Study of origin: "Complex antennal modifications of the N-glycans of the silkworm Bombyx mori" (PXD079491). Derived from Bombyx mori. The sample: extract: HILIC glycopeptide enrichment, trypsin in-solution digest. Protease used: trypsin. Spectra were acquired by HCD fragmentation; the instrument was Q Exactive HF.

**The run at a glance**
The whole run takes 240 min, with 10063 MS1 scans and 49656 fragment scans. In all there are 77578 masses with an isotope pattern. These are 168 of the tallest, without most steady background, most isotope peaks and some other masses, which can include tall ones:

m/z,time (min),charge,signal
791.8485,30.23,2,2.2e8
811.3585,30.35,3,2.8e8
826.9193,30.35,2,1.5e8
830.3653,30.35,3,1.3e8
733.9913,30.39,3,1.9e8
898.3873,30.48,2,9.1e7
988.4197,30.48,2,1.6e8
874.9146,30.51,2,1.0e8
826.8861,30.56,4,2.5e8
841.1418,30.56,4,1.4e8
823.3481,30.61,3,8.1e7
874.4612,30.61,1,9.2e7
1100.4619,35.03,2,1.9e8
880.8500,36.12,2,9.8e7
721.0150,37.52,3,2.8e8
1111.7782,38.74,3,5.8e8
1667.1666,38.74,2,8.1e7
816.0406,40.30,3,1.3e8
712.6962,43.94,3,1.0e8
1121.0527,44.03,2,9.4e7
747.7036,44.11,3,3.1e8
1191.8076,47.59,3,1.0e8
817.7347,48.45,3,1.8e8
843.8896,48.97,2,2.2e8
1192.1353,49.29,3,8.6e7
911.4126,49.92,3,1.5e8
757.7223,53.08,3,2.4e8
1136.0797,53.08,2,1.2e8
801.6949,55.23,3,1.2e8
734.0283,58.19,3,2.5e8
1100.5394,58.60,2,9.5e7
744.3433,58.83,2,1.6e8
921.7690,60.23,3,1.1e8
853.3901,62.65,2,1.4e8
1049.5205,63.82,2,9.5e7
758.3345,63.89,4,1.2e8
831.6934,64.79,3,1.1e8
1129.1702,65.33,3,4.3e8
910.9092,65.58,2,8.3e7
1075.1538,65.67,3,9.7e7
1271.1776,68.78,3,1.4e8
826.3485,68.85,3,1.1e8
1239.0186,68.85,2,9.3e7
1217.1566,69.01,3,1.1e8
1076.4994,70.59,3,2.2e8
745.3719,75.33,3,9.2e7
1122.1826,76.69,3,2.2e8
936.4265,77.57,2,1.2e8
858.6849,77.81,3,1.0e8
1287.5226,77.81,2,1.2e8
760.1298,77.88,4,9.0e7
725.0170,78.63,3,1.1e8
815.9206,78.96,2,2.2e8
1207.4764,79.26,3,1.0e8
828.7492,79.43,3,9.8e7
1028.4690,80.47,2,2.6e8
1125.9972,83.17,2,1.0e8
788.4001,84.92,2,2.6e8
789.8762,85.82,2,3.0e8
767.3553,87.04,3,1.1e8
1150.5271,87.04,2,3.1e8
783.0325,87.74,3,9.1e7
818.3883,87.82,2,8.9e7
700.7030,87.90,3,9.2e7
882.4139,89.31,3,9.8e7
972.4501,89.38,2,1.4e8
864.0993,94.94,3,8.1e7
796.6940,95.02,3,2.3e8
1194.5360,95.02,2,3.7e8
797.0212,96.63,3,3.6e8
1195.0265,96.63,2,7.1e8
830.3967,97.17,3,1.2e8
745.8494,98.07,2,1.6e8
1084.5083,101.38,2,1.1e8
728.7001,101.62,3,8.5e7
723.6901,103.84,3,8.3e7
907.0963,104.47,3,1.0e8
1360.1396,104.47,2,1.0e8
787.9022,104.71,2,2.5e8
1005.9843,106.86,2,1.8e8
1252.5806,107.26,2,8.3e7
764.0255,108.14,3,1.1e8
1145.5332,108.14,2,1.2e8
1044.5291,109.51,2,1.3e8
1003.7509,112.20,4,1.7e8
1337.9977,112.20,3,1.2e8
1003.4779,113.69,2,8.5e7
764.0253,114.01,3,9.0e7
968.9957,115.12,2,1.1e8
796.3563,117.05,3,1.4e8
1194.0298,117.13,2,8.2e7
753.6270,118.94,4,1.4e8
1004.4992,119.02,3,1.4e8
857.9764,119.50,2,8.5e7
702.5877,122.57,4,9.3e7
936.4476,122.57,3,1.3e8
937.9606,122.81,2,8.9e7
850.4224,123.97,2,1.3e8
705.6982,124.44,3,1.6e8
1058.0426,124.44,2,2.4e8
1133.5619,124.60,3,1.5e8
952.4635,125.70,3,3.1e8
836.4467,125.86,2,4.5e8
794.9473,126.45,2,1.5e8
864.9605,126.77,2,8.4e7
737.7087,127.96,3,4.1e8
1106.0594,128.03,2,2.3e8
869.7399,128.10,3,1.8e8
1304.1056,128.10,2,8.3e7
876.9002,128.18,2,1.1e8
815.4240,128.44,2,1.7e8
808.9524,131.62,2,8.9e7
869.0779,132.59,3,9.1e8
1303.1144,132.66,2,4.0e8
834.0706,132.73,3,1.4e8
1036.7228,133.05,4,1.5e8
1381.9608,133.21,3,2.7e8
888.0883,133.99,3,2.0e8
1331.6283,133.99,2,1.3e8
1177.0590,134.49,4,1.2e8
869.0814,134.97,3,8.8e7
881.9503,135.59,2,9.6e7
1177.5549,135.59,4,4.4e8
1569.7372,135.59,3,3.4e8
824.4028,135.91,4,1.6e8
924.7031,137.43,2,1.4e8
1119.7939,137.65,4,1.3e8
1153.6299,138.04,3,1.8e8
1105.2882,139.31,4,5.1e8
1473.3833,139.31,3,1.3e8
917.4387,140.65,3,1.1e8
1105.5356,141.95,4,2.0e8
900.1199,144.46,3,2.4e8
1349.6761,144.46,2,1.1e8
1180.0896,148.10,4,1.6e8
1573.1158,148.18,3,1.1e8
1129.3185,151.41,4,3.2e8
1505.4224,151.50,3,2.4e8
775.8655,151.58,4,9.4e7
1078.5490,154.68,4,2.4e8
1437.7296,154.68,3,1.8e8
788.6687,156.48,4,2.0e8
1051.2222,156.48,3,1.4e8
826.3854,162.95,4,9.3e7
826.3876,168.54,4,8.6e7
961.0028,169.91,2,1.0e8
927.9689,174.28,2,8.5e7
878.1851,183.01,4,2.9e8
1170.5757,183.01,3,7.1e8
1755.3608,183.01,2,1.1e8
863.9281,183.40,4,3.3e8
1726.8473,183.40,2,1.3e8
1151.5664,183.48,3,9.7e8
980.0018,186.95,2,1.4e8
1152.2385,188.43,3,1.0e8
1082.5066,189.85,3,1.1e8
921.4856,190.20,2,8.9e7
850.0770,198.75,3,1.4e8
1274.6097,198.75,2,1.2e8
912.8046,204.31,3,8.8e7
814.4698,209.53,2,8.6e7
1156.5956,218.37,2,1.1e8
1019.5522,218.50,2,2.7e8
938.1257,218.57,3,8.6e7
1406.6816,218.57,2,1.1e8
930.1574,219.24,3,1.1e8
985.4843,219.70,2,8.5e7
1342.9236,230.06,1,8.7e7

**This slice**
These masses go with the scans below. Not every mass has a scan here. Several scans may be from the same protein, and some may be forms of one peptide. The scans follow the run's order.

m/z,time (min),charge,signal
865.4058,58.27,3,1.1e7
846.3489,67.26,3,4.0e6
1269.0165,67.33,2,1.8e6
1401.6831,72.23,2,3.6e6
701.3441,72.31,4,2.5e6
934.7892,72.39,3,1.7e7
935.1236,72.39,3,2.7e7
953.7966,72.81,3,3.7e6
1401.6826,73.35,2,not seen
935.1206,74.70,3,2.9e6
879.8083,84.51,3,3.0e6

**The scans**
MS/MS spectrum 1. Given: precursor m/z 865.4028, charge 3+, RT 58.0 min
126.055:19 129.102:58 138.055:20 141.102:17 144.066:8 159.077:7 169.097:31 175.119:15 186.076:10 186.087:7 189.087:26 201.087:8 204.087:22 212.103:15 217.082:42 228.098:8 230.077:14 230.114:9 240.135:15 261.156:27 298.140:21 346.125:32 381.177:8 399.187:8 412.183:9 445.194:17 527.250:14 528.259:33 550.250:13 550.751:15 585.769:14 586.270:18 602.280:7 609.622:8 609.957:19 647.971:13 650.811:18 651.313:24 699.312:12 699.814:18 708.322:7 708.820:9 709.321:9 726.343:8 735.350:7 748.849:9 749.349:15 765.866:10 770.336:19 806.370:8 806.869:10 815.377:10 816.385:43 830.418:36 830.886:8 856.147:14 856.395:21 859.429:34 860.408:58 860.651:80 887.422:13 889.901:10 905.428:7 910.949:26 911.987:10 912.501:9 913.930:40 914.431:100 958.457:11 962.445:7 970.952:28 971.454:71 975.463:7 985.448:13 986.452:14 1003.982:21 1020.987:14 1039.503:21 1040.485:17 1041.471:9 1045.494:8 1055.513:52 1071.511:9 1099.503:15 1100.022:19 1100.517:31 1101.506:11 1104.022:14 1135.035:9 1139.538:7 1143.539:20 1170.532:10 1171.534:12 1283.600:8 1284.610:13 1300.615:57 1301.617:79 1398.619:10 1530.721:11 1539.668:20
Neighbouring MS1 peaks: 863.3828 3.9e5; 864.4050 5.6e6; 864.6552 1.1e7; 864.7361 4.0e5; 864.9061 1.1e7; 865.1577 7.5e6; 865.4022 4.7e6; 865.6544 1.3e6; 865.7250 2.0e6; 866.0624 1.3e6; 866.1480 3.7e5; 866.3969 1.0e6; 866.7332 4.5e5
Possible identities:
  GDGSAEAGEPRPADSAAPAAPNSDIDR, very strong
From: HIRA-interacting protein 3-like (A0A8R2M2D0)
What each peak is:
- y1, 175.119
- y7, 816.385
- y8, 887.422
- y9, 958.457
- y10, 1055.513
- y10 2+, 528.259
- y13, 1284.610
- y18 2+, 910.949
- y19 2+, 975.463
- y20 2+, 1003.982
- y21 2+, 1039.503
- y22 2+, 1104.022
- y23 2+, 1139.538
- b3, 230.077
- b17, 1539.668
- b17 2+, 770.336
- b20 2+, 889.901
- b22-H2O 2+, 986.452
Likely interfering peptide: SEEVKPEDANASGTVNPAETQPSAADTRPEDNK, 4+, precursor 864.40. Ions: b2 217.082, y2 261.156, b3 346.125, b4 445.194, y5 602.280, y7 859.429, b9 985.448, y9 1045.494, b11 1170.532, y12 1300.615

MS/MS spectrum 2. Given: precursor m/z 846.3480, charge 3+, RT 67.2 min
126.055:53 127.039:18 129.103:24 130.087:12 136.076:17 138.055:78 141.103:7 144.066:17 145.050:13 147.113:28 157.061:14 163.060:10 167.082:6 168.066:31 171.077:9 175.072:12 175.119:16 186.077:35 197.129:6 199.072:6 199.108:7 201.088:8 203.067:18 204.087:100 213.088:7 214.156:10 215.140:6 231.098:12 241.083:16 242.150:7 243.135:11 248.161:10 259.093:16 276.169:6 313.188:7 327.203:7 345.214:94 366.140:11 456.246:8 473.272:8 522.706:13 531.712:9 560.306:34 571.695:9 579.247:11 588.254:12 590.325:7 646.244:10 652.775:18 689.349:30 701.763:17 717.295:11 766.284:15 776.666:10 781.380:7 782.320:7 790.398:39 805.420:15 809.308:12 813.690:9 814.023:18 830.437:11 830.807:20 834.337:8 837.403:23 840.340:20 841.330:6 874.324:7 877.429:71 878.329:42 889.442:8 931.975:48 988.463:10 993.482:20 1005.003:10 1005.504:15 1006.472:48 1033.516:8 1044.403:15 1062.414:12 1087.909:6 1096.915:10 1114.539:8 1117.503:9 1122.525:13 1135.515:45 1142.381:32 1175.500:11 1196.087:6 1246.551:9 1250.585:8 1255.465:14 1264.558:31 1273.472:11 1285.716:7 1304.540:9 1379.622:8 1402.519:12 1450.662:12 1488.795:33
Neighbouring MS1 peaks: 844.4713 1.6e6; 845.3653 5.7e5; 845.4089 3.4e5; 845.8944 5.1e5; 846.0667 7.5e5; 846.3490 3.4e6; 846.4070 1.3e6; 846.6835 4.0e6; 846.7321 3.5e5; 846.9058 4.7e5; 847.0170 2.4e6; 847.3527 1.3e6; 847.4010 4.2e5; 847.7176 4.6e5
Possible identities:
  SDGDDRYS(ph)PSLEEESTESQPTK, very strong
From: Uncharacterized protein (A0A8R1WHV7)
What each peak is:
- y1, 147.113
- y2, 248.161
- y3, 345.214
- y4, 473.272
- y5, 560.306
- y6, 689.349
- y7, 790.398
- y8, 877.429
- y9, 1006.472
- y10, 1135.515
- y11, 1264.558
- b2, 203.067
- b6, 646.244
- b7, 809.308
- b11, 1273.472
- b12, 1402.519
- b12 2+, 701.763
- b13 2+, 766.284
- b14 2+, 830.807
- b15 2+, 874.324
- b19 2+, 1096.915
- y1-H2O, 129.103
- y1-NH3, 130.087
- y3-H2O, 327.203
- y4-NH3, 456.246
- y9-H2O, 988.463
- y10-H2O, 1117.503
- y11-H2O, 1246.551
- b8-H3PO4, 878.329
- b10-H3PO4, 1062.414
- b10-H2O, 1142.381
- b10-H3PO4 2+, 531.712
- b10-H2O 2+, 571.695
- b11-H3PO4, 1175.500
- b11-H2O, 1255.465
- b11-H3PO4 2+, 588.254
- b12-H3PO4, 1304.540
- b12-H3PO4 2+, 652.775
- b13-H3PO4 2+, 717.295
- b19-H2O 2+, 1087.909
- a2, 175.072
- parent-H3PO4 3+, 813.690
- parent-H2O 3+, 840.340
- internal PT, 199.108
- internal TE-H2O, 213.088
- internal LE-CO, 215.140
- internal TE, 231.098
- internal EE-H2O, 241.083
- internal LE, 243.135
- internal EE, 259.093
- imm(Y), 136.076
- parent-H3PO4 3+ M+1, 814.023

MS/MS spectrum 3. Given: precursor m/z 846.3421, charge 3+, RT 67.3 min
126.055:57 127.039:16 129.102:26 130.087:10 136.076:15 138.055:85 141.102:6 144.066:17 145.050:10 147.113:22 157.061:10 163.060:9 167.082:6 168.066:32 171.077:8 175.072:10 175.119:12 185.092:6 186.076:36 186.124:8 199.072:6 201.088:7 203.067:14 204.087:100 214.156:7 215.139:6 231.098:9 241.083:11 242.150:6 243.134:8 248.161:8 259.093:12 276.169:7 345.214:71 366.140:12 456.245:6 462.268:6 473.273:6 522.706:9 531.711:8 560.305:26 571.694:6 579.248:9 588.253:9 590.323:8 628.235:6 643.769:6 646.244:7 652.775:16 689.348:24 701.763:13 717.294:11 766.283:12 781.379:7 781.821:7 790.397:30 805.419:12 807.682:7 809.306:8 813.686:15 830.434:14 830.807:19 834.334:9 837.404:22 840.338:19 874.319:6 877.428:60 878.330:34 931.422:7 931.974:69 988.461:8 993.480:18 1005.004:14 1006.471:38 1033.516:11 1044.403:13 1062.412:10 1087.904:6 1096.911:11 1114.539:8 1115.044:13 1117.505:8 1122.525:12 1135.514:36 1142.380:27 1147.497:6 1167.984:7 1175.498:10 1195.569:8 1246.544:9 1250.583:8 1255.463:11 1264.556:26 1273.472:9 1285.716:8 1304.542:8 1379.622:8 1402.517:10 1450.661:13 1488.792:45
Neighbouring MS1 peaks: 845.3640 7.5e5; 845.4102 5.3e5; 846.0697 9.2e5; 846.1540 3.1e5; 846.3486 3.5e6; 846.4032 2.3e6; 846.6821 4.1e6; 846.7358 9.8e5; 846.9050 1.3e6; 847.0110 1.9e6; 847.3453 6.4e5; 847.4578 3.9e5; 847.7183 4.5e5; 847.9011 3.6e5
Same precursor as scan 2 and at about the same time. Shared peaks include that scan's y4, y5, y6, y7, y8, y9, y10 and y11.
Possible identities:
  SDGDDRYS(ph)PSLEEESTESQPTK, very strong
From: Uncharacterized protein (A0A8R1WHV7)
What each peak is:
- y1, 147.113
- y2, 248.161
- y3, 345.214
- y4, 473.273
- y5, 560.305
- y6, 689.348
- y7, 790.397
- y8, 877.428
- y9, 1006.471
- y10, 1135.514
- y11, 1264.556
- y20 2+, 1167.984
- b2, 203.067
- b6, 646.244
- b7, 809.306
- b11, 1273.472
- b12, 1402.517
- b12 2+, 701.763
- b13 2+, 766.283
- b14 2+, 830.807
- b15 2+, 874.319
- b19 2+, 1096.911
- y1-H2O, 129.102
- y1-NH3, 130.087
- y4-NH3, 456.245
- y9-H2O, 988.461
- y10-H2O, 1117.505
- y11-H2O, 1246.544
- b6-H2O, 628.235
- b8-H3PO4, 878.330
- b10-H3PO4, 1062.412
- b10-H2O, 1142.380
- b10-H3PO4 2+, 531.711
- b10-H2O 2+, 571.694
- b11-H3PO4, 1175.498
- b11-H2O, 1255.463
- b11-H3PO4 2+, 588.253
- b12-H3PO4, 1304.542
- b12-H3PO4 2+, 652.775
- b13-H3PO4 2+, 717.294
- b14-H3PO4 2+, 781.821
- b19-H2O 2+, 1087.904
- a2, 175.072
- parent-H3PO4 3+, 813.686
- parent-H2O 3+, 840.338
- internal PS-H2O, 167.082
- internal PS, 185.092
- internal LE-CO, 215.139
- internal TE, 231.098
- internal EE-H2O, 241.083
- internal LE, 243.134
- internal EE, 259.093
- imm(Y), 136.076

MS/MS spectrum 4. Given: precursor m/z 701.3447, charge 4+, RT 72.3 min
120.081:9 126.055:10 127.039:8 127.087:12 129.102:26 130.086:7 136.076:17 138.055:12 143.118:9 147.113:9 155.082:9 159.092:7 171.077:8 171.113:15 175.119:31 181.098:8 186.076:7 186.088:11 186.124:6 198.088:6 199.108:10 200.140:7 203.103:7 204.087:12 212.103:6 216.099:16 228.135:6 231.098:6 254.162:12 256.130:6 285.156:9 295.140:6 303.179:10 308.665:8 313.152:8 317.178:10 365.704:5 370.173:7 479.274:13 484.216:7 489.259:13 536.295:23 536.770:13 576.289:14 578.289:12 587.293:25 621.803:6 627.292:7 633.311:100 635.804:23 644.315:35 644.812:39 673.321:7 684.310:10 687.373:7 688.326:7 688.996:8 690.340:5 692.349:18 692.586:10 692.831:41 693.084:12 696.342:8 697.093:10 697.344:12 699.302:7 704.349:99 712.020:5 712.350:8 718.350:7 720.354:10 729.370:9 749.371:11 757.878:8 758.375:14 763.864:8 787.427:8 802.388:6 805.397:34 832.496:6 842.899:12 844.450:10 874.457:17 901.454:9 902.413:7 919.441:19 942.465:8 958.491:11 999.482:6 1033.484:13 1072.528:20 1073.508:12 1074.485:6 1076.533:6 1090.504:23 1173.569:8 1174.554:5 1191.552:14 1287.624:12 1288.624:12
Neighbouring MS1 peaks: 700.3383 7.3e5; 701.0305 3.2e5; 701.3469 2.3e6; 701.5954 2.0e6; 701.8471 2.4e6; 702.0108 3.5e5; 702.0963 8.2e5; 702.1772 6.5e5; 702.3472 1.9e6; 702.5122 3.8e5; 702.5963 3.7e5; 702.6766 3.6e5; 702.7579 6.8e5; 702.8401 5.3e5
Possible identities:
  RPPQGPPGGGGNTNIGGPTGNNTAGSWQR, very strong
From: Uncharacterized protein (A0A8R1WHV7)
What each peak is:
- y1, 175.119
- y2, 303.179
- y3, 489.259
- y4, 576.289
- y5, 633.311
- y6, 704.349
- y7, 805.397
- y8, 919.441
- y9, 1033.484
- y10, 1090.504
- y11, 1191.552
- y12, 1288.624
- y12 2+, 644.812
- y13 2+, 673.321
- y15 2+, 758.375
- b2, 254.162
- b4, 479.274
- b5, 536.295
- b6 2+, 317.178
- b7 2+, 365.704
- b8, 787.427
- b9, 844.450
- b11, 958.491
- b12, 1072.528
- b12 2+, 536.770
- b13, 1173.569
- b13 2+, 587.293
- b14, 1287.624
- b14 2+, 644.315
- b16 2+, 729.370
- b17 2+, 757.878
- b21 2+, 942.465
- b22 2+, 999.482
- y8-NH3, 902.413
- y14-H2O 2+, 692.831
- b6-NH3 2+, 308.665
- b13-H2O 2+, 578.289
- b14-NH3 2+, 635.804
- b15-NH3 2+, 692.349
- b16-H2O 2+, 720.354
- b17-NH3 2+, 749.371
- b24-H2O 2+, 1076.533
- parent-NH3 4+, 697.093
- internal GP-CO, 127.087
- internal IG-CO, 143.118
- internal GP, 155.082
- internal IG, 171.113
- internal PT-H2O, 181.098
- internal QG, 186.088
- internal NT-H2O, 198.088
- internal PT, 199.108
- internal NI-CO, 200.140
- internal PGG, 212.103
- internal NT, 216.099
- internal NI, 228.135
- internal GPT, 256.130
- internal NIG, 285.156
- internal GGPT, 313.152
- internal PTGN, 370.173
- internal PTGNN, 484.216
- imm(W), 159.092
- parent-NH3 4+ M+1, 697.344

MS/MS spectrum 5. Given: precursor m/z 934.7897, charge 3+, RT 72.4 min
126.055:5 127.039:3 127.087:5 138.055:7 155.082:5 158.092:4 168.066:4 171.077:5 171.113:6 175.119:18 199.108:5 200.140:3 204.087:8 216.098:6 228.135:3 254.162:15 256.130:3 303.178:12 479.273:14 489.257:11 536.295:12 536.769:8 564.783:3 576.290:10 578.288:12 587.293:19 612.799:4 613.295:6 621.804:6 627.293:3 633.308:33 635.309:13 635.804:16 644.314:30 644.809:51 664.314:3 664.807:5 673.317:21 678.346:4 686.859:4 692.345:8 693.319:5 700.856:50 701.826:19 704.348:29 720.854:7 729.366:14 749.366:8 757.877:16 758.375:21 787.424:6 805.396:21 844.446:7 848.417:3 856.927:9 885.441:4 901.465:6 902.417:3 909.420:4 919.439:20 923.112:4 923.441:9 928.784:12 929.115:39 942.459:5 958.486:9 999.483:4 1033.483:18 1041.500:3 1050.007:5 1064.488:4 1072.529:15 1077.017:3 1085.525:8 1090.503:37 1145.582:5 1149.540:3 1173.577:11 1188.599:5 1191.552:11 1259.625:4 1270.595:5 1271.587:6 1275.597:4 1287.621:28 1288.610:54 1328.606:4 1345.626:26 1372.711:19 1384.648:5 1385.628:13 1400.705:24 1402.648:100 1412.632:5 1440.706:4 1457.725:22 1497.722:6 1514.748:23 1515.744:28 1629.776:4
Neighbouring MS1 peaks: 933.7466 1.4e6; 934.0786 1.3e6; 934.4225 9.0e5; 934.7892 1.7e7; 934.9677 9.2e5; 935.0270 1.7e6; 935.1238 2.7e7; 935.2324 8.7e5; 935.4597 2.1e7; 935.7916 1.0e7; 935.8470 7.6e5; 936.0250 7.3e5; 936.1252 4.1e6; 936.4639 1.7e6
Same neutral mass as scan 4, at another charge and at about the same time. Recurring here: that scan's y8, y9, y10, y11, y12, y12 2+, y13 2+ and y15 2+.
Possible identities:
  RPPQGPPGGGGNTNIGGPTGNNTAGSWQR, very strong
From: Uncharacterized protein (A0A8R1WHV7)
What each peak is:
- y1, 175.119
- y2, 303.178
- y3, 489.257
- y4, 576.290
- y5, 633.308
- y6, 704.348
- y7, 805.396
- y8, 919.439
- y9, 1033.483
- y10, 1090.503
- y11, 1191.552
- y12, 1288.610
- y12 2+, 644.809
- y13, 1345.626
- y13 2+, 673.317
- y14, 1402.648
- y14 2+, 701.826
- y15, 1515.744
- y15 2+, 758.375
- y16, 1629.776
- b2, 254.162
- b4, 479.273
- b5, 536.295
- b8, 787.424
- b9, 844.446
- b10, 901.465
- b11, 958.486
- b12, 1072.529
- b12 2+, 536.769
- b13, 1173.577
- b13 2+, 587.293
- b14, 1287.621
- b14 2+, 644.314
- b15, 1400.705
- b15 2+, 700.856
- b16, 1457.725
- b16 2+, 729.366
- b17, 1514.748
- b17 2+, 757.877
- b19 2+, 856.927
- b20 2+, 885.441
- b21 2+, 942.459
- b22 2+, 999.483
- b23 2+, 1050.007
- b24 2+, 1085.525
- y1-NH3, 158.092
- y8-NH3, 902.417
- y12-NH3, 1271.587
- y13-NH3, 1328.606
- y13-H2O 2+, 664.314
- y13-NH3 2+, 664.807
- y14-H2O, 1384.648
- y14-NH3, 1385.628
- y14-NH3 2+, 693.319
- b13-H2O 2+, 578.288
- b14-NH3, 1270.595
- b14-H2O 2+, 635.309
- b14-NH3 2+, 635.804
- b15-NH3 2+, 692.345
- b16-NH3, 1440.706
- b16-NH3 2+, 720.854
- b17-NH3, 1497.722
- b17-NH3 2+, 749.366
- b19-NH3 2+, 848.417
- b23-NH3 2+, 1041.500
- b24-NH3 2+, 1077.017
- a13, 1145.582
- a14, 1259.625
- a15, 1372.711
- parent-H2O 3+, 928.784
- parent-NH3 3+, 929.115
- internal GP-CO, 127.087
- internal GP, 155.082
- internal IG, 171.113
- internal PT, 199.108
- internal NI-CO, 200.140
- internal NT, 216.098
- internal NI, 228.135
- internal GPT, 256.130

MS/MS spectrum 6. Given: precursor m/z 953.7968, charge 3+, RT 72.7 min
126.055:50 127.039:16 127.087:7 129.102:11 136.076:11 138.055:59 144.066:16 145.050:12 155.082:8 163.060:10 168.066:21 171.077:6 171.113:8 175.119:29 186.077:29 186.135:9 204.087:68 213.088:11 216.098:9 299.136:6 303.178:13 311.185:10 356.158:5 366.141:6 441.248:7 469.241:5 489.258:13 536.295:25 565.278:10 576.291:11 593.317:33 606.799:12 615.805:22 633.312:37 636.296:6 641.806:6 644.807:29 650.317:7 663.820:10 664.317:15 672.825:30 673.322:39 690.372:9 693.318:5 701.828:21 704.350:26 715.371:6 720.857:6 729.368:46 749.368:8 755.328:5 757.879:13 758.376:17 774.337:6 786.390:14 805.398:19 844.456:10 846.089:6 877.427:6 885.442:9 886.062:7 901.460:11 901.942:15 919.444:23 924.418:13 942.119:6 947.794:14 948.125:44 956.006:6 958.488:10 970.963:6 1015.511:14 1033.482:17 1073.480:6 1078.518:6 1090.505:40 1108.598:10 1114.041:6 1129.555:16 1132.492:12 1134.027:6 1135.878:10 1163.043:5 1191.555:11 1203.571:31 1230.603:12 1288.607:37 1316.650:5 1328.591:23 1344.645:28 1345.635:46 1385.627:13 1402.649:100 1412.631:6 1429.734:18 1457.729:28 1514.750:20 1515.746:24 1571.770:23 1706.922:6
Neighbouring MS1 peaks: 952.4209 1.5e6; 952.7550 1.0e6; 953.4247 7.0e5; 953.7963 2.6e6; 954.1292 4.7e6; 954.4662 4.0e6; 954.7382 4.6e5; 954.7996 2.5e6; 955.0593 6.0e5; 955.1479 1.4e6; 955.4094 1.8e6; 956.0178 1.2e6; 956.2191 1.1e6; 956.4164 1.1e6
Possible identities:
  (cam)-RPPQGPPGGGGNTNIGGPTGNNTAGSWQR, weak
From: Uncharacterized protein (A0A8R1WHV7), if the peptide is right
What each peak is:
- y1, 175.119
- y2, 303.178
- y3, 489.258
- y4, 576.291
- y5, 633.312
- y6, 704.350
- y7, 805.398
- y8, 919.444
- y9, 1033.482
- y10, 1090.505
- y11, 1191.555
- y12, 1288.607
- y12 2+, 644.807
- y13, 1345.635
- y13 2+, 673.322
- y14, 1402.649
- y14 2+, 701.828
- y15, 1515.746
- y15 2+, 758.376
- y24 2+, 1134.027
- b2, 311.185
- b4, 536.295
- b5, 593.317
- b6, 690.372
- b9, 901.460
- b10, 958.488
- b11, 1015.511
- b12, 1129.555
- b12 2+, 565.278
- b13, 1230.603
- b13 2+, 615.805
- b14, 1344.645
- b14 2+, 672.825
- b15, 1457.729
- b15 2+, 729.368
- b16, 1514.750
- b16 2+, 757.879
- b17, 1571.770
- b17 2+, 786.390
- b19 2+, 885.442
- b23 2+, 1078.518
- b24 2+, 1114.041
- y10-NH3, 1073.480
- y12-NH3 2+, 636.296
- y13-NH3, 1328.591
- y14-NH3, 1385.627
- y14-NH3 2+, 693.318
- b13-H2O 2+, 606.799
- b14-H2O 2+, 663.820
- b14-NH3 2+, 664.317
- b15-NH3 2+, 720.857
- b16-NH3 2+, 749.368
- a1, 186.135
- a14, 1316.650
- a15, 1429.734
- parent-H2O 3+, 947.794
- parent-NH3 3+, 948.125
- internal GP-CO, 127.087
- internal GP, 155.082
- internal IG, 171.113
- internal NT, 216.098

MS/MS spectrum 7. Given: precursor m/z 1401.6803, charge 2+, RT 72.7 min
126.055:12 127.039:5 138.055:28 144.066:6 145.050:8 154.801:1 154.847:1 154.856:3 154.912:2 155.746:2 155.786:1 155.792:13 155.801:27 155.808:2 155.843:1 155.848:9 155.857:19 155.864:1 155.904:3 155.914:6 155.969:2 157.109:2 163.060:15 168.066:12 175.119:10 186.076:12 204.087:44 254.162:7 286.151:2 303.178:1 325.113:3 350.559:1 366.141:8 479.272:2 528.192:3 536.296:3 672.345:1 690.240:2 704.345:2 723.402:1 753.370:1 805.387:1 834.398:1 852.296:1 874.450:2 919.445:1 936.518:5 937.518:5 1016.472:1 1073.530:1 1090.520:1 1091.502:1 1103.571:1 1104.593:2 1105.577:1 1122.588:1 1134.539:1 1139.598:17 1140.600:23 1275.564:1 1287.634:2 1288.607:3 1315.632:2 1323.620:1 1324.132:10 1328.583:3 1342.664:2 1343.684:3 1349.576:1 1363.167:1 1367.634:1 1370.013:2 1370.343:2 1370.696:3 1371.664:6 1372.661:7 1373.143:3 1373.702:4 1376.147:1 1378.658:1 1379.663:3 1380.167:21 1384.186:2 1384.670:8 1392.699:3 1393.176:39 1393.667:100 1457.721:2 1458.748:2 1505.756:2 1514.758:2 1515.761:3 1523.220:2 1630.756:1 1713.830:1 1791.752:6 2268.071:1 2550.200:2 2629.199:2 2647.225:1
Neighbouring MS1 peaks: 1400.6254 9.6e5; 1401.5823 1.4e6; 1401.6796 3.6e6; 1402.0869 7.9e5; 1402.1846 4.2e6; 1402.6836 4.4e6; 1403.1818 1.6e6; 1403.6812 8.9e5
Same neutral mass as scan 5, at another charge and at about the same time. The peaks in common include that scan's b17, y1, y2, y6, y7, y8, y10 and y12.
Possible identities:
  RPPQGPPGGGGNTNIGGPTGNNTAGSWQR, strong
From: Uncharacterized protein (A0A8R1WHV7)
What each peak is:
- y1, 175.119
- y2, 303.178
- y6, 704.345
- y7, 805.387
- y8, 919.445
- y10, 1090.520
- y12, 1288.607
- y28 2+, 1323.620
- b2, 254.162
- b4, 479.272
- b5, 536.296
- b14, 1287.634
- b16, 1457.721
- b17, 1514.758
- y1-H2O, 157.109
- y2-NH3, 286.151
- y9-NH3, 1016.472
- y13-NH3, 1328.583
- y28-NH3, 2629.199
- parent-NH3 2+, 1393.176
- parent-NH3 2+ M+1, 1393.667
- b17 M+1, 1515.761

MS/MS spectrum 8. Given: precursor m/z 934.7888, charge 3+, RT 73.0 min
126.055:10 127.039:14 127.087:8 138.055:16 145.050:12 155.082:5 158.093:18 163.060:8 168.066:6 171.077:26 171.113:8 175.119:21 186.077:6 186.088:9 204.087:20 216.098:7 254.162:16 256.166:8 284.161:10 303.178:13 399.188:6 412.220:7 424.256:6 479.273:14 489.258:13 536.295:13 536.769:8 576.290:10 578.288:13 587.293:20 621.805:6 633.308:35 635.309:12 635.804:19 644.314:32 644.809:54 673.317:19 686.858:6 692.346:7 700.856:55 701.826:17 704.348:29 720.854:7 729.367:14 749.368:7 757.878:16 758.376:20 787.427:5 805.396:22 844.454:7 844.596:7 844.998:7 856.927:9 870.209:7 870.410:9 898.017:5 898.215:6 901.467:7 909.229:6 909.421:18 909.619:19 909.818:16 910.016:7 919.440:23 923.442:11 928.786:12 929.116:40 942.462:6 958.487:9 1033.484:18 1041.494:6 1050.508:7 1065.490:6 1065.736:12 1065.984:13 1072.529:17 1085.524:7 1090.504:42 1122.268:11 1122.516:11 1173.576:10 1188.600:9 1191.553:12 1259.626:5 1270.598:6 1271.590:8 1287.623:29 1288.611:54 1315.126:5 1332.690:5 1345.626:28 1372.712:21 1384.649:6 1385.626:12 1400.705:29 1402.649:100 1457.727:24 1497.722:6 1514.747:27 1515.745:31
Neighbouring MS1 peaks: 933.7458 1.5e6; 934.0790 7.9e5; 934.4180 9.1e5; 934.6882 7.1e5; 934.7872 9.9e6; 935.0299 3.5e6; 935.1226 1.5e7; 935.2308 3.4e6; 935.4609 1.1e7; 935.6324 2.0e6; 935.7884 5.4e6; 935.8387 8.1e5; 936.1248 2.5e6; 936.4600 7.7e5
Same neutral mass as scan 7, in a different charge state and at about the same time. Shared peaks include that scan's b17, y1, y2, y6, y7, y8, y10 and y12.
Possible identities:
  RPPQGPPGGGGNTNIGGPTGNNTAGSWQR, very strong
From: Uncharacterized protein (A0A8R1WHV7)
What each peak is:
- y1, 175.119
- y2, 303.178
- y3, 489.258
- y4, 576.290
- y5, 633.308
- y6, 704.348
- y7, 805.396
- y8, 919.440
- y9, 1033.484
- y10, 1090.504
- y11, 1191.553
- y12, 1288.611
- y12 2+, 644.809
- y13, 1345.626
- y13 2+, 673.317
- y14, 1402.649
- y14 2+, 701.826
- y15, 1515.745
- y15 2+, 758.376
- b2, 254.162
- b4, 479.273
- b5, 536.295
- b8, 787.427
- b10, 901.467
- b11, 958.487
- b12, 1072.529
- b12 2+, 536.769
- b13, 1173.576
- b13 2+, 587.293
- b14, 1287.623
- b14 2+, 644.314
- b15, 1400.705
- b15 2+, 700.856
- b16, 1457.727
- b16 2+, 729.367
- b17, 1514.747
- b17 2+, 757.878
- b19 2+, 856.927
- b21 2+, 942.462
- b24 2+, 1085.524
- y1-NH3, 158.093
- y14-H2O, 1384.649
- y14-NH3, 1385.626
- b13-H2O 2+, 578.288
- b14-NH3, 1270.598
- b14-H2O 2+, 635.309
- b14-NH3 2+, 635.804
- b15-NH3 2+, 692.346
- b16-NH3 2+, 720.854
- b17-NH3, 1497.722
- b17-NH3 2+, 749.368
- b23-NH3 2+, 1041.494
- a14, 1259.626
- a15, 1372.712
- parent-H2O 3+, 928.786
- parent-NH3 3+, 929.116
- internal GP-CO, 127.087
- internal GP, 155.082
- internal IG, 171.113
- internal QG, 186.088
- internal NT, 216.098
- b14-NH3 M+1, 1271.590

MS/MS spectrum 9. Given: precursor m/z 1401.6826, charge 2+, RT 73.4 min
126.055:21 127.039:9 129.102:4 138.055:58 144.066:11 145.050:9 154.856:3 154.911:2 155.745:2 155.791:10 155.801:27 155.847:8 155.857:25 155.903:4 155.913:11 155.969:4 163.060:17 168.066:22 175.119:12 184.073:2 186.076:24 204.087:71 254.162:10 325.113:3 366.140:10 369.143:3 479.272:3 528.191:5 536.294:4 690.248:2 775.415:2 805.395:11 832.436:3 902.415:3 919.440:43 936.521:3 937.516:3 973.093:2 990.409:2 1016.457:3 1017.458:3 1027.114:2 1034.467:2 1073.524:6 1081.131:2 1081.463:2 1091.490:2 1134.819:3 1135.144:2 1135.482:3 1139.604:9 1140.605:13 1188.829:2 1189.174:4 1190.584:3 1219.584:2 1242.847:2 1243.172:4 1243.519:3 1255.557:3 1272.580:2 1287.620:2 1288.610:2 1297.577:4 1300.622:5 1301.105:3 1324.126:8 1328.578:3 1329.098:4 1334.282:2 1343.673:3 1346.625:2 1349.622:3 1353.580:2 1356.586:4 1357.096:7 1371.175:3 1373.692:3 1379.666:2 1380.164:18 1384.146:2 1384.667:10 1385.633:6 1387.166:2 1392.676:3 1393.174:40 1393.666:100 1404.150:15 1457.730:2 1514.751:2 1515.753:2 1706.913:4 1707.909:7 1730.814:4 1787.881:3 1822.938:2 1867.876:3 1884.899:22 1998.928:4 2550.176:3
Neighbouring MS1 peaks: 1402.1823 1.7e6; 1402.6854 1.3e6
Same neutral mass as scan 4, at another charge. Shared peaks include that scan's b2, b4, b5, b14, y1, y7, y8 and y12.
Possible identities:
  RPPQGPPGGGGNTNIGGPTGNNTAGSWQR, strong
From: Uncharacterized protein (A0A8R1WHV7)
What each peak is:
- y1, 175.119
- y7, 805.395
- y8, 919.440
- y12, 1288.610
- y17, 1730.814
- b2, 254.162
- b4, 479.272
- b5, 536.294
- b14, 1287.620
- b16, 1457.730
- b17, 1514.751
- y8-NH3, 902.415
- y9-NH3, 1016.457
- y14-NH3, 1385.633
- parent-H2O 2+, 1392.676
- parent-NH3 2+, 1393.174
- y9-NH3 M+1, 1017.458
- parent-NH3 2+ M+1, 1393.666
- b17 M+1, 1515.753

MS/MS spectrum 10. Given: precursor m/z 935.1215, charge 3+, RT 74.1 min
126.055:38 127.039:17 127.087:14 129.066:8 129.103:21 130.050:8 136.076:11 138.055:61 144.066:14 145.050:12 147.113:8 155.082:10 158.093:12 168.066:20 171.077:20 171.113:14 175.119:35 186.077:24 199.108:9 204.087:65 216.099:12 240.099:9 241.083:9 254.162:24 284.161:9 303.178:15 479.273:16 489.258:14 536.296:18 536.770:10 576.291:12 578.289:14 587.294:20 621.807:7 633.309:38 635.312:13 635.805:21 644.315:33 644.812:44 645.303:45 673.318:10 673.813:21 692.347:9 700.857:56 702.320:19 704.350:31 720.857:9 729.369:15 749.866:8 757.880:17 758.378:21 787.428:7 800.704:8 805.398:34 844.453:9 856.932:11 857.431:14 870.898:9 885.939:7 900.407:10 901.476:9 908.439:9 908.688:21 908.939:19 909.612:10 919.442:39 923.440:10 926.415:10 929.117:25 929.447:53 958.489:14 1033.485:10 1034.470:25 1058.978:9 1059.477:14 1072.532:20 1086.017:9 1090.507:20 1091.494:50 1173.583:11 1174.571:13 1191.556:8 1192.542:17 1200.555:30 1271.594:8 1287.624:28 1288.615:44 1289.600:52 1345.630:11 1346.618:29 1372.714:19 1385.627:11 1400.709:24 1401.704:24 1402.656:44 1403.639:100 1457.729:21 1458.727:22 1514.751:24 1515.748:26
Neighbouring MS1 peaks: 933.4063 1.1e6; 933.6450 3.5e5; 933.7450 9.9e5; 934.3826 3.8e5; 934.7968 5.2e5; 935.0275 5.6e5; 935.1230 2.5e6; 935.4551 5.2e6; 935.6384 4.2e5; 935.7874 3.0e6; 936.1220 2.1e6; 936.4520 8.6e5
Relative to scan 9, the neutral mass is about 0.99 Da heavier. Shared peaks include scan 9's b4, b5, b14, b16, b17, y1, y7 and y8. Moved by the same mass: that scan's y12 to 1289.600.
Possible identities:
  RPPQGPPGGGGNTNIGGPTGN(deam)NTAGSWQR, moderate
  RPPQGPPGGGGNTNIGGPTGNNTAGSWQR as its M+1 isotope, very weak
Either deamidation, or the instrument picked a heavier isotope.
From: Uncharacterized protein (A0A8R1WHV7)
What each peak is for the first candidate:
- y1, 175.119
- y2, 303.178
- y3, 489.258
- y4, 576.291
- y5, 633.309
- y6, 704.350
- y7, 805.398
- y8, 919.442
- y9, 1034.470
- y10, 1091.494
- y11, 1192.542
- y12, 1289.600
- y12 2+, 645.303
- y13, 1346.618
- y13 2+, 673.813
- y14, 1403.639
- y14 2+, 702.320
- y18 2+, 923.440
- b2, 254.162
- b4, 479.273
- b5, 536.296
- b8, 787.428
- b9, 844.453
- b10, 901.476
- b11, 958.489
- b12, 1072.532
- b12 2+, 536.770
- b13, 1173.583
- b13 2+, 587.294
- b14, 1287.624
- b14 2+, 644.315
- b15, 1400.709
- b15 2+, 700.857
- b16, 1457.729
- b16 2+, 729.369
- b17, 1514.751
- b17 2+, 757.880
- b19 2+, 856.932
- b24 2+, 1086.017
- y1-NH3, 158.093
- y14-H2O, 1385.627
- y15-H2O 2+, 749.866
- b13-H2O 2+, 578.289
- b14-H2O 2+, 635.312
- b14-NH3 2+, 635.805
- b15-NH3 2+, 692.347
- b16-NH3 2+, 720.857
- a15, 1372.714
- parent-H2O 3+, 929.117
- parent-NH3 3+, 929.447
- internal GP-CO, 127.087
- internal AG, 129.066
- internal GP, 155.082
- internal IG, 171.113
- internal PT, 199.108
- internal NT, 216.099
- b14 2+ M+1, 644.812
- b17 2+ M+1, 758.378
- b19 2+ M+1, 857.431
- b15 M+1, 1401.704
- b16 M+1, 1458.727
- b17 M+1, 1515.748

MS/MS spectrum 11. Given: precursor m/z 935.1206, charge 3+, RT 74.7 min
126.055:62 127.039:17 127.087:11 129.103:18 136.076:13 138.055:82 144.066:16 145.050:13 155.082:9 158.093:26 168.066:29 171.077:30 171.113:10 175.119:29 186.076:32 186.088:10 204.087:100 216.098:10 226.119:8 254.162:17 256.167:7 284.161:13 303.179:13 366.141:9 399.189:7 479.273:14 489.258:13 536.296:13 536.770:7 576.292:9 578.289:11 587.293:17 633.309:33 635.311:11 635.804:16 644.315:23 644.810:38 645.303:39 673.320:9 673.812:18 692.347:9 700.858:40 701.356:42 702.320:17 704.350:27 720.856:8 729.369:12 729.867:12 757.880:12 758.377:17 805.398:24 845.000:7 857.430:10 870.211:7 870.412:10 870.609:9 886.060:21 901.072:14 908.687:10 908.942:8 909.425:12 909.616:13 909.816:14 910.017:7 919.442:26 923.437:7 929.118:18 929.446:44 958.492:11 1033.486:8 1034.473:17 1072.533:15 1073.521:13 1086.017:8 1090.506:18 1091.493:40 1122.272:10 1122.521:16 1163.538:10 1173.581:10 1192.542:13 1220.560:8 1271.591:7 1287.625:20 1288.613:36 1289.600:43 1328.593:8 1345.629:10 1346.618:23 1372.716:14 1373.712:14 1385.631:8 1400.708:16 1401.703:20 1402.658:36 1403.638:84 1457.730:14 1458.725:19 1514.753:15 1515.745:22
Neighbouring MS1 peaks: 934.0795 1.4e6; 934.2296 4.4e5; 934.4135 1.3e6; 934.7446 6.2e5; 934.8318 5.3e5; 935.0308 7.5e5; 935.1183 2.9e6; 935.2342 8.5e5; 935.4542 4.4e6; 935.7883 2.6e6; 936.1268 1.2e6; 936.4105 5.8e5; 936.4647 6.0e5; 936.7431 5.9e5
Relative to scan 9, this peptide measures about 0.99 Da heavier. The peaks in common include scan 9's b4, b5, b14, b16, b17, y1, y7 and y8. Moved by the same mass: that scan's y12 to 1289.600.
Possible identities:
  RPPQGPPGGGGNTNIGGPTGN(deam)NTAGSWQR, moderate
  RPPQGPPGGGGNTNIGGPTGNNTAGSWQR as its M+1 isotope, very weak
From: Uncharacterized protein (A0A8R1WHV7)
What each peak is for the first candidate:
- y1, 175.119
- y2, 303.179
- y3, 489.258
- y4, 576.292
- y5, 633.309
- y6, 704.350
- y7, 805.398
- y8, 919.442
- y9, 1034.473
- y10, 1091.493
- y11, 1192.542
- y12, 1289.600
- y12 2+, 645.303
- y13, 1346.618
- y13 2+, 673.812
- y14, 1403.638
- y14 2+, 702.320
- y18 2+, 923.437
- b2, 254.162
- b4, 479.273
- b5, 536.296
- b11, 958.492
- b12, 1072.533
- b12 2+, 536.770
- b13, 1173.581
- b13 2+, 587.293
- b14, 1287.625
- b14 2+, 644.315
- b15, 1400.708
- b15 2+, 700.858
- b16, 1457.730
- b16 2+, 729.369
- b17, 1514.753
- b17 2+, 757.880
- b24 2+, 1086.017
- y1-NH3, 158.093
- y12-H2O, 1271.591
- y13-H2O, 1328.593
- y14-H2O, 1385.631
- b13-H2O 2+, 578.289
- b14-H2O 2+, 635.311
- b14-NH3 2+, 635.804
- b15-NH3 2+, 692.347
- b16-NH3 2+, 720.856
- a15, 1372.716
- parent-H2O 3+, 929.118
- parent-NH3 3+, 929.446
- internal GP-CO, 127.087
- internal GP, 155.082
- internal IG, 171.113
- internal QG, 186.088
- internal NT, 216.098
- internal PQ, 226.119
- b15 2+ M+1, 701.356
- b16 2+ M+1, 729.867
- b17 2+ M+1, 758.377
- a15 M+1, 1373.712
- b15 M+1, 1401.703
- b16 M+1, 1458.725
- b17 M+1, 1515.745

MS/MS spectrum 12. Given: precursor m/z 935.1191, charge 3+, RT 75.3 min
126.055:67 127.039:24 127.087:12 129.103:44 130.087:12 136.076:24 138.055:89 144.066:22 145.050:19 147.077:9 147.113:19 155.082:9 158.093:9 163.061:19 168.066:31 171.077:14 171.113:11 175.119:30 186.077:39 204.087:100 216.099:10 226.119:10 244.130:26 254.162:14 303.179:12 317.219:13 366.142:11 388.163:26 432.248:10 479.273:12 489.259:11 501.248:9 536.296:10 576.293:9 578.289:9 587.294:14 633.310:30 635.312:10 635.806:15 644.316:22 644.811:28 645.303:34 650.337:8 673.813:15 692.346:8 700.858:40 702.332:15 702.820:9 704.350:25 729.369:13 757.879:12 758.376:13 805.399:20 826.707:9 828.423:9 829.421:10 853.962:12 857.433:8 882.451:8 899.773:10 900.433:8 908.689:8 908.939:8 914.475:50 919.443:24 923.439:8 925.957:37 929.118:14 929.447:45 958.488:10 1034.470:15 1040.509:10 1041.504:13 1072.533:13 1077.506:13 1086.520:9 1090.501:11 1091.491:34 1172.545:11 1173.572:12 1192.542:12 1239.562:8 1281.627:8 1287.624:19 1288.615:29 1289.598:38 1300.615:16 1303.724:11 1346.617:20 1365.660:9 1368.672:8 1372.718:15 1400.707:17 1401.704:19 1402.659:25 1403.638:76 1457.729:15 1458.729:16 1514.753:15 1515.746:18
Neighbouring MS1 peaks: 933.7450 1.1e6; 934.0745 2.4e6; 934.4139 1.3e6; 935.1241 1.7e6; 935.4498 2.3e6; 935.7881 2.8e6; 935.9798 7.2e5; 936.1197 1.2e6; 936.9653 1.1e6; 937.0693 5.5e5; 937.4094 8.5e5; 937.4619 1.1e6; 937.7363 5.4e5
Compared with scan 9, the neutral mass is about 0.98 Da heavier. Recurring here: scan 9's b4, b5, b14, b16, b17, y1, y7 and y8. Moved by the same mass: scan 9's y12 to 1289.598.
Possible identities:
  RPPQGPPGGGGNTNIGGPTGN(deam)NTAGSWQR, strong
From: Uncharacterized protein (A0A8R1WHV7)
What each peak is:
- y1, 175.119
- y2, 303.179
- y3, 489.259
- y4, 576.293
- y5, 633.310
- y6, 704.350
- y7, 805.399
- y8, 919.443
- y9, 1034.470
- y10, 1091.491
- y11, 1192.542
- y12, 1289.598
- y12 2+, 645.303
- y13, 1346.617
- y13 2+, 673.813
- y14, 1403.638
- y18 2+, 923.439
- b2, 254.162
- b4, 479.273
- b5, 536.296
- b11, 958.488
- b12, 1072.533
- b13, 1173.572
- b13 2+, 587.294
- b14, 1287.624
- b14 2+, 644.316
- b15, 1400.707
- b15 2+, 700.858
- b16, 1457.729
- b16 2+, 729.369
- b17, 1514.753
- b17 2+, 757.879
- y1-NH3, 158.093
- b13-H2O 2+, 578.289
- b14-H2O 2+, 635.312
- b14-NH3 2+, 635.806
- b15-NH3 2+, 692.346
- b23-H2O 2+, 1041.504
- b24-NH3 2+, 1077.506
- a15, 1372.718
- parent-H2O 3+, 929.118
- parent-NH3 3+, 929.447
- internal GP-CO, 127.087
- internal GP, 155.082
- internal IG, 171.113
- internal NT, 216.099
- internal PQ, 226.119
- b14 2+ M+1, 644.811
- b17 2+ M+1, 758.376
- b15 M+1, 1401.704
- b16 M+1, 1458.729
- b17 M+1, 1515.746

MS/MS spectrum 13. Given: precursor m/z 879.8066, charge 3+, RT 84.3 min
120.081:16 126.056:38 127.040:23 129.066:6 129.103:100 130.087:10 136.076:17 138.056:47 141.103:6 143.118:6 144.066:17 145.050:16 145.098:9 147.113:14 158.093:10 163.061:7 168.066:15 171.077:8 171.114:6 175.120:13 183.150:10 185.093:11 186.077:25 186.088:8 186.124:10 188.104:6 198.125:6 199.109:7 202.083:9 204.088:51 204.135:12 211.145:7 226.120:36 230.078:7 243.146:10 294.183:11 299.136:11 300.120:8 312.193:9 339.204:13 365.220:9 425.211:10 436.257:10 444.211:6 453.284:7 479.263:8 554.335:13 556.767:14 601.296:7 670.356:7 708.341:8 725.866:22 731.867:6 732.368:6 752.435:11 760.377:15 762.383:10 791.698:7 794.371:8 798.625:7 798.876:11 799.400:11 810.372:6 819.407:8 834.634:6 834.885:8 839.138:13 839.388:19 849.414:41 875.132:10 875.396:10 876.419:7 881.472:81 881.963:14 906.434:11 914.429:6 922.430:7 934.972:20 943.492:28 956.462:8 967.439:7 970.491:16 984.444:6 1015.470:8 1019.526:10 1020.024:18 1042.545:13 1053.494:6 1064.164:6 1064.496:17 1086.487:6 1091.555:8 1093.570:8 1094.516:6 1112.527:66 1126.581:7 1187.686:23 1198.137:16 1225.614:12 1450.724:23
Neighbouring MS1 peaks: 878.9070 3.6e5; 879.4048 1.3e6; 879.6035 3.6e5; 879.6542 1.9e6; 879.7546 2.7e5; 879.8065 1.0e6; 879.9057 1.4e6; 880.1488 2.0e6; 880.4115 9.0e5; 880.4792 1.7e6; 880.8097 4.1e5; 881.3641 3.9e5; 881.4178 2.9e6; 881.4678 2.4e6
Possible identities:
  GGKPITPTPPVAAPQLPTDEHKEEK, very strong
From: Uncharacterized protein (A0A8R2GA36)
What each peak is:
- y1, 147.113
- y5, 670.356
- y6, 799.400
- y7, 914.429
- y8, 1015.470
- y9, 1112.527
- y9 2+, 556.767
- y10, 1225.614
- y12, 1450.724
- y12 2+, 725.866
- y17 2+, 943.492
- y19 2+, 1042.545
- y22 2+, 1198.137
- b3, 243.146
- b5, 453.284
- b6, 554.335
- b8, 752.435
- b13, 1187.686
- y1-H2O, 129.103
- y1-NH3, 130.087
- y9-H2O, 1094.516
- y17-NH3 2+, 934.972
- b3-NH3, 226.120
- b5-NH3, 436.257
- internal PPV, 294.183
- internal PIT, 312.193
- internal PQL, 339.204
- internal PPVA, 365.220
- internal PTDEHK, 708.341

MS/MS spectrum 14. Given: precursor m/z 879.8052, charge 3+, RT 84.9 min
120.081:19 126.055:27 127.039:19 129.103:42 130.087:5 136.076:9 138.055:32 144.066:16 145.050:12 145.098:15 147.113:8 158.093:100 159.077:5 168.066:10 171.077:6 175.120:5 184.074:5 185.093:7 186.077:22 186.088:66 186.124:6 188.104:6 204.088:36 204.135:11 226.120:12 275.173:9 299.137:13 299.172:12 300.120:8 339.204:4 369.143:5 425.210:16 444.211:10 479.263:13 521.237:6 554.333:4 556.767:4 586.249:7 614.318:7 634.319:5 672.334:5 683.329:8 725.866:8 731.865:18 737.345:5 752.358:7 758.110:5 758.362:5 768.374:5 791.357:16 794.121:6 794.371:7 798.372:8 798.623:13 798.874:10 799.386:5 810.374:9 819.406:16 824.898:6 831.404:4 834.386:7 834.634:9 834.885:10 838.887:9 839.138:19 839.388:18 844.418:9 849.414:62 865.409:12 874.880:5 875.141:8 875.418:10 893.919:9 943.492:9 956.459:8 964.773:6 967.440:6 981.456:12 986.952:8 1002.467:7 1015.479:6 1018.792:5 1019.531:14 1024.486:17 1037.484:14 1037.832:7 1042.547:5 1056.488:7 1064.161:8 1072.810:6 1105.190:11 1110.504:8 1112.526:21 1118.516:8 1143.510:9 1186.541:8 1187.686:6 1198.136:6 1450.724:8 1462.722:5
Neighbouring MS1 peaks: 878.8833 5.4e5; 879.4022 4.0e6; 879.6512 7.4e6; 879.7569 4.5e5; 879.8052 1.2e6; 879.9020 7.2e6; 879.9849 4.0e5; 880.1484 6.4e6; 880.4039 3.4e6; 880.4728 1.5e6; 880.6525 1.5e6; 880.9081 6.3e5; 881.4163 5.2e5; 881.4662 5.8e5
The same precursor as scan 13. Shared peaks include scan 13's y8, y9, y9 2+, y12, y12 2+, y17 2+, y19 2+ and y22 2+.
Possible identities:
  GGKPITPTPPVAAPQLPTDEHKEEK, strong
From: Uncharacterized protein (A0A8R2GA36)
What each peak is:
- y1, 147.113
- y8, 1015.479
- y9, 1112.526
- y9 2+, 556.767
- y12, 1450.724
- y12 2+, 725.866
- y17 2+, 943.492
- y19 2+, 1042.547
- y22 2+, 1198.136
- b6, 554.333
- b13, 1187.686
- y1-H2O, 129.103
- y1-NH3, 130.087
- b3-NH3, 226.120

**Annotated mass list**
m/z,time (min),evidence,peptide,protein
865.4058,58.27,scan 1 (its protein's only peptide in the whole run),GDGSAEAGEPRPADSAAPAAPNSDIDR,HIRA-interacting protein 3-like (A0A8R2M2D0) (rests on one peptide)
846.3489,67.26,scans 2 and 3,SDGDDRYS(ph)PSLEEESTESQPTK,Uncharacterized protein (A0A8R1WHV7)
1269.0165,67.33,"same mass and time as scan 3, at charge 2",SDGDDRYS(ph)PSLEEESTESQPTK,Uncharacterized protein (A0A8R1WHV7)
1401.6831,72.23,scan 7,RPPQGPPGGGGNTNIGGPTGNNTAGSWQR,Uncharacterized protein (A0A8R1WHV7)
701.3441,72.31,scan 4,RPPQGPPGGGGNTNIGGPTGNNTAGSWQR,Uncharacterized protein (A0A8R1WHV7)
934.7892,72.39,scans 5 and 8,RPPQGPPGGGGNTNIGGPTGNNTAGSWQR,Uncharacterized protein (A0A8R1WHV7)
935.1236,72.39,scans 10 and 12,RPPQGPPGGGGNTNIGGPTGN(deam)NTAGSWQR,Uncharacterized protein (A0A8R1WHV7)
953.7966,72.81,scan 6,(cam)-RPPQGPPGGGGNTNIGGPTGNNTAGSWQR (only a guess),"Uncharacterized protein (A0A8R1WHV7), if the peptide is right"
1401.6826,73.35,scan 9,RPPQGPPGGGGNTNIGGPTGNNTAGSWQR,Uncharacterized protein (A0A8R1WHV7)
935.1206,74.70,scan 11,RPPQGPPGGGGNTNIGGPTGN(deam)NTAGSWQR (modification uncertain),Uncharacterized protein (A0A8R1WHV7)
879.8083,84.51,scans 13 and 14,GGKPITPTPPVAAPQLPTDEHKEEK,Uncharacterized protein (A0A8R2GA36)

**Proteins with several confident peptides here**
- Scans 2, 3, 4, 5, 7, 8, 9, 10, 11 and 12: 2 peptides of Uncharacterized protein (A0A8R1WHV7). These scans cover residues 101-122 and 1068-1096 of its 1282 residues. Scan 6 may belong here too.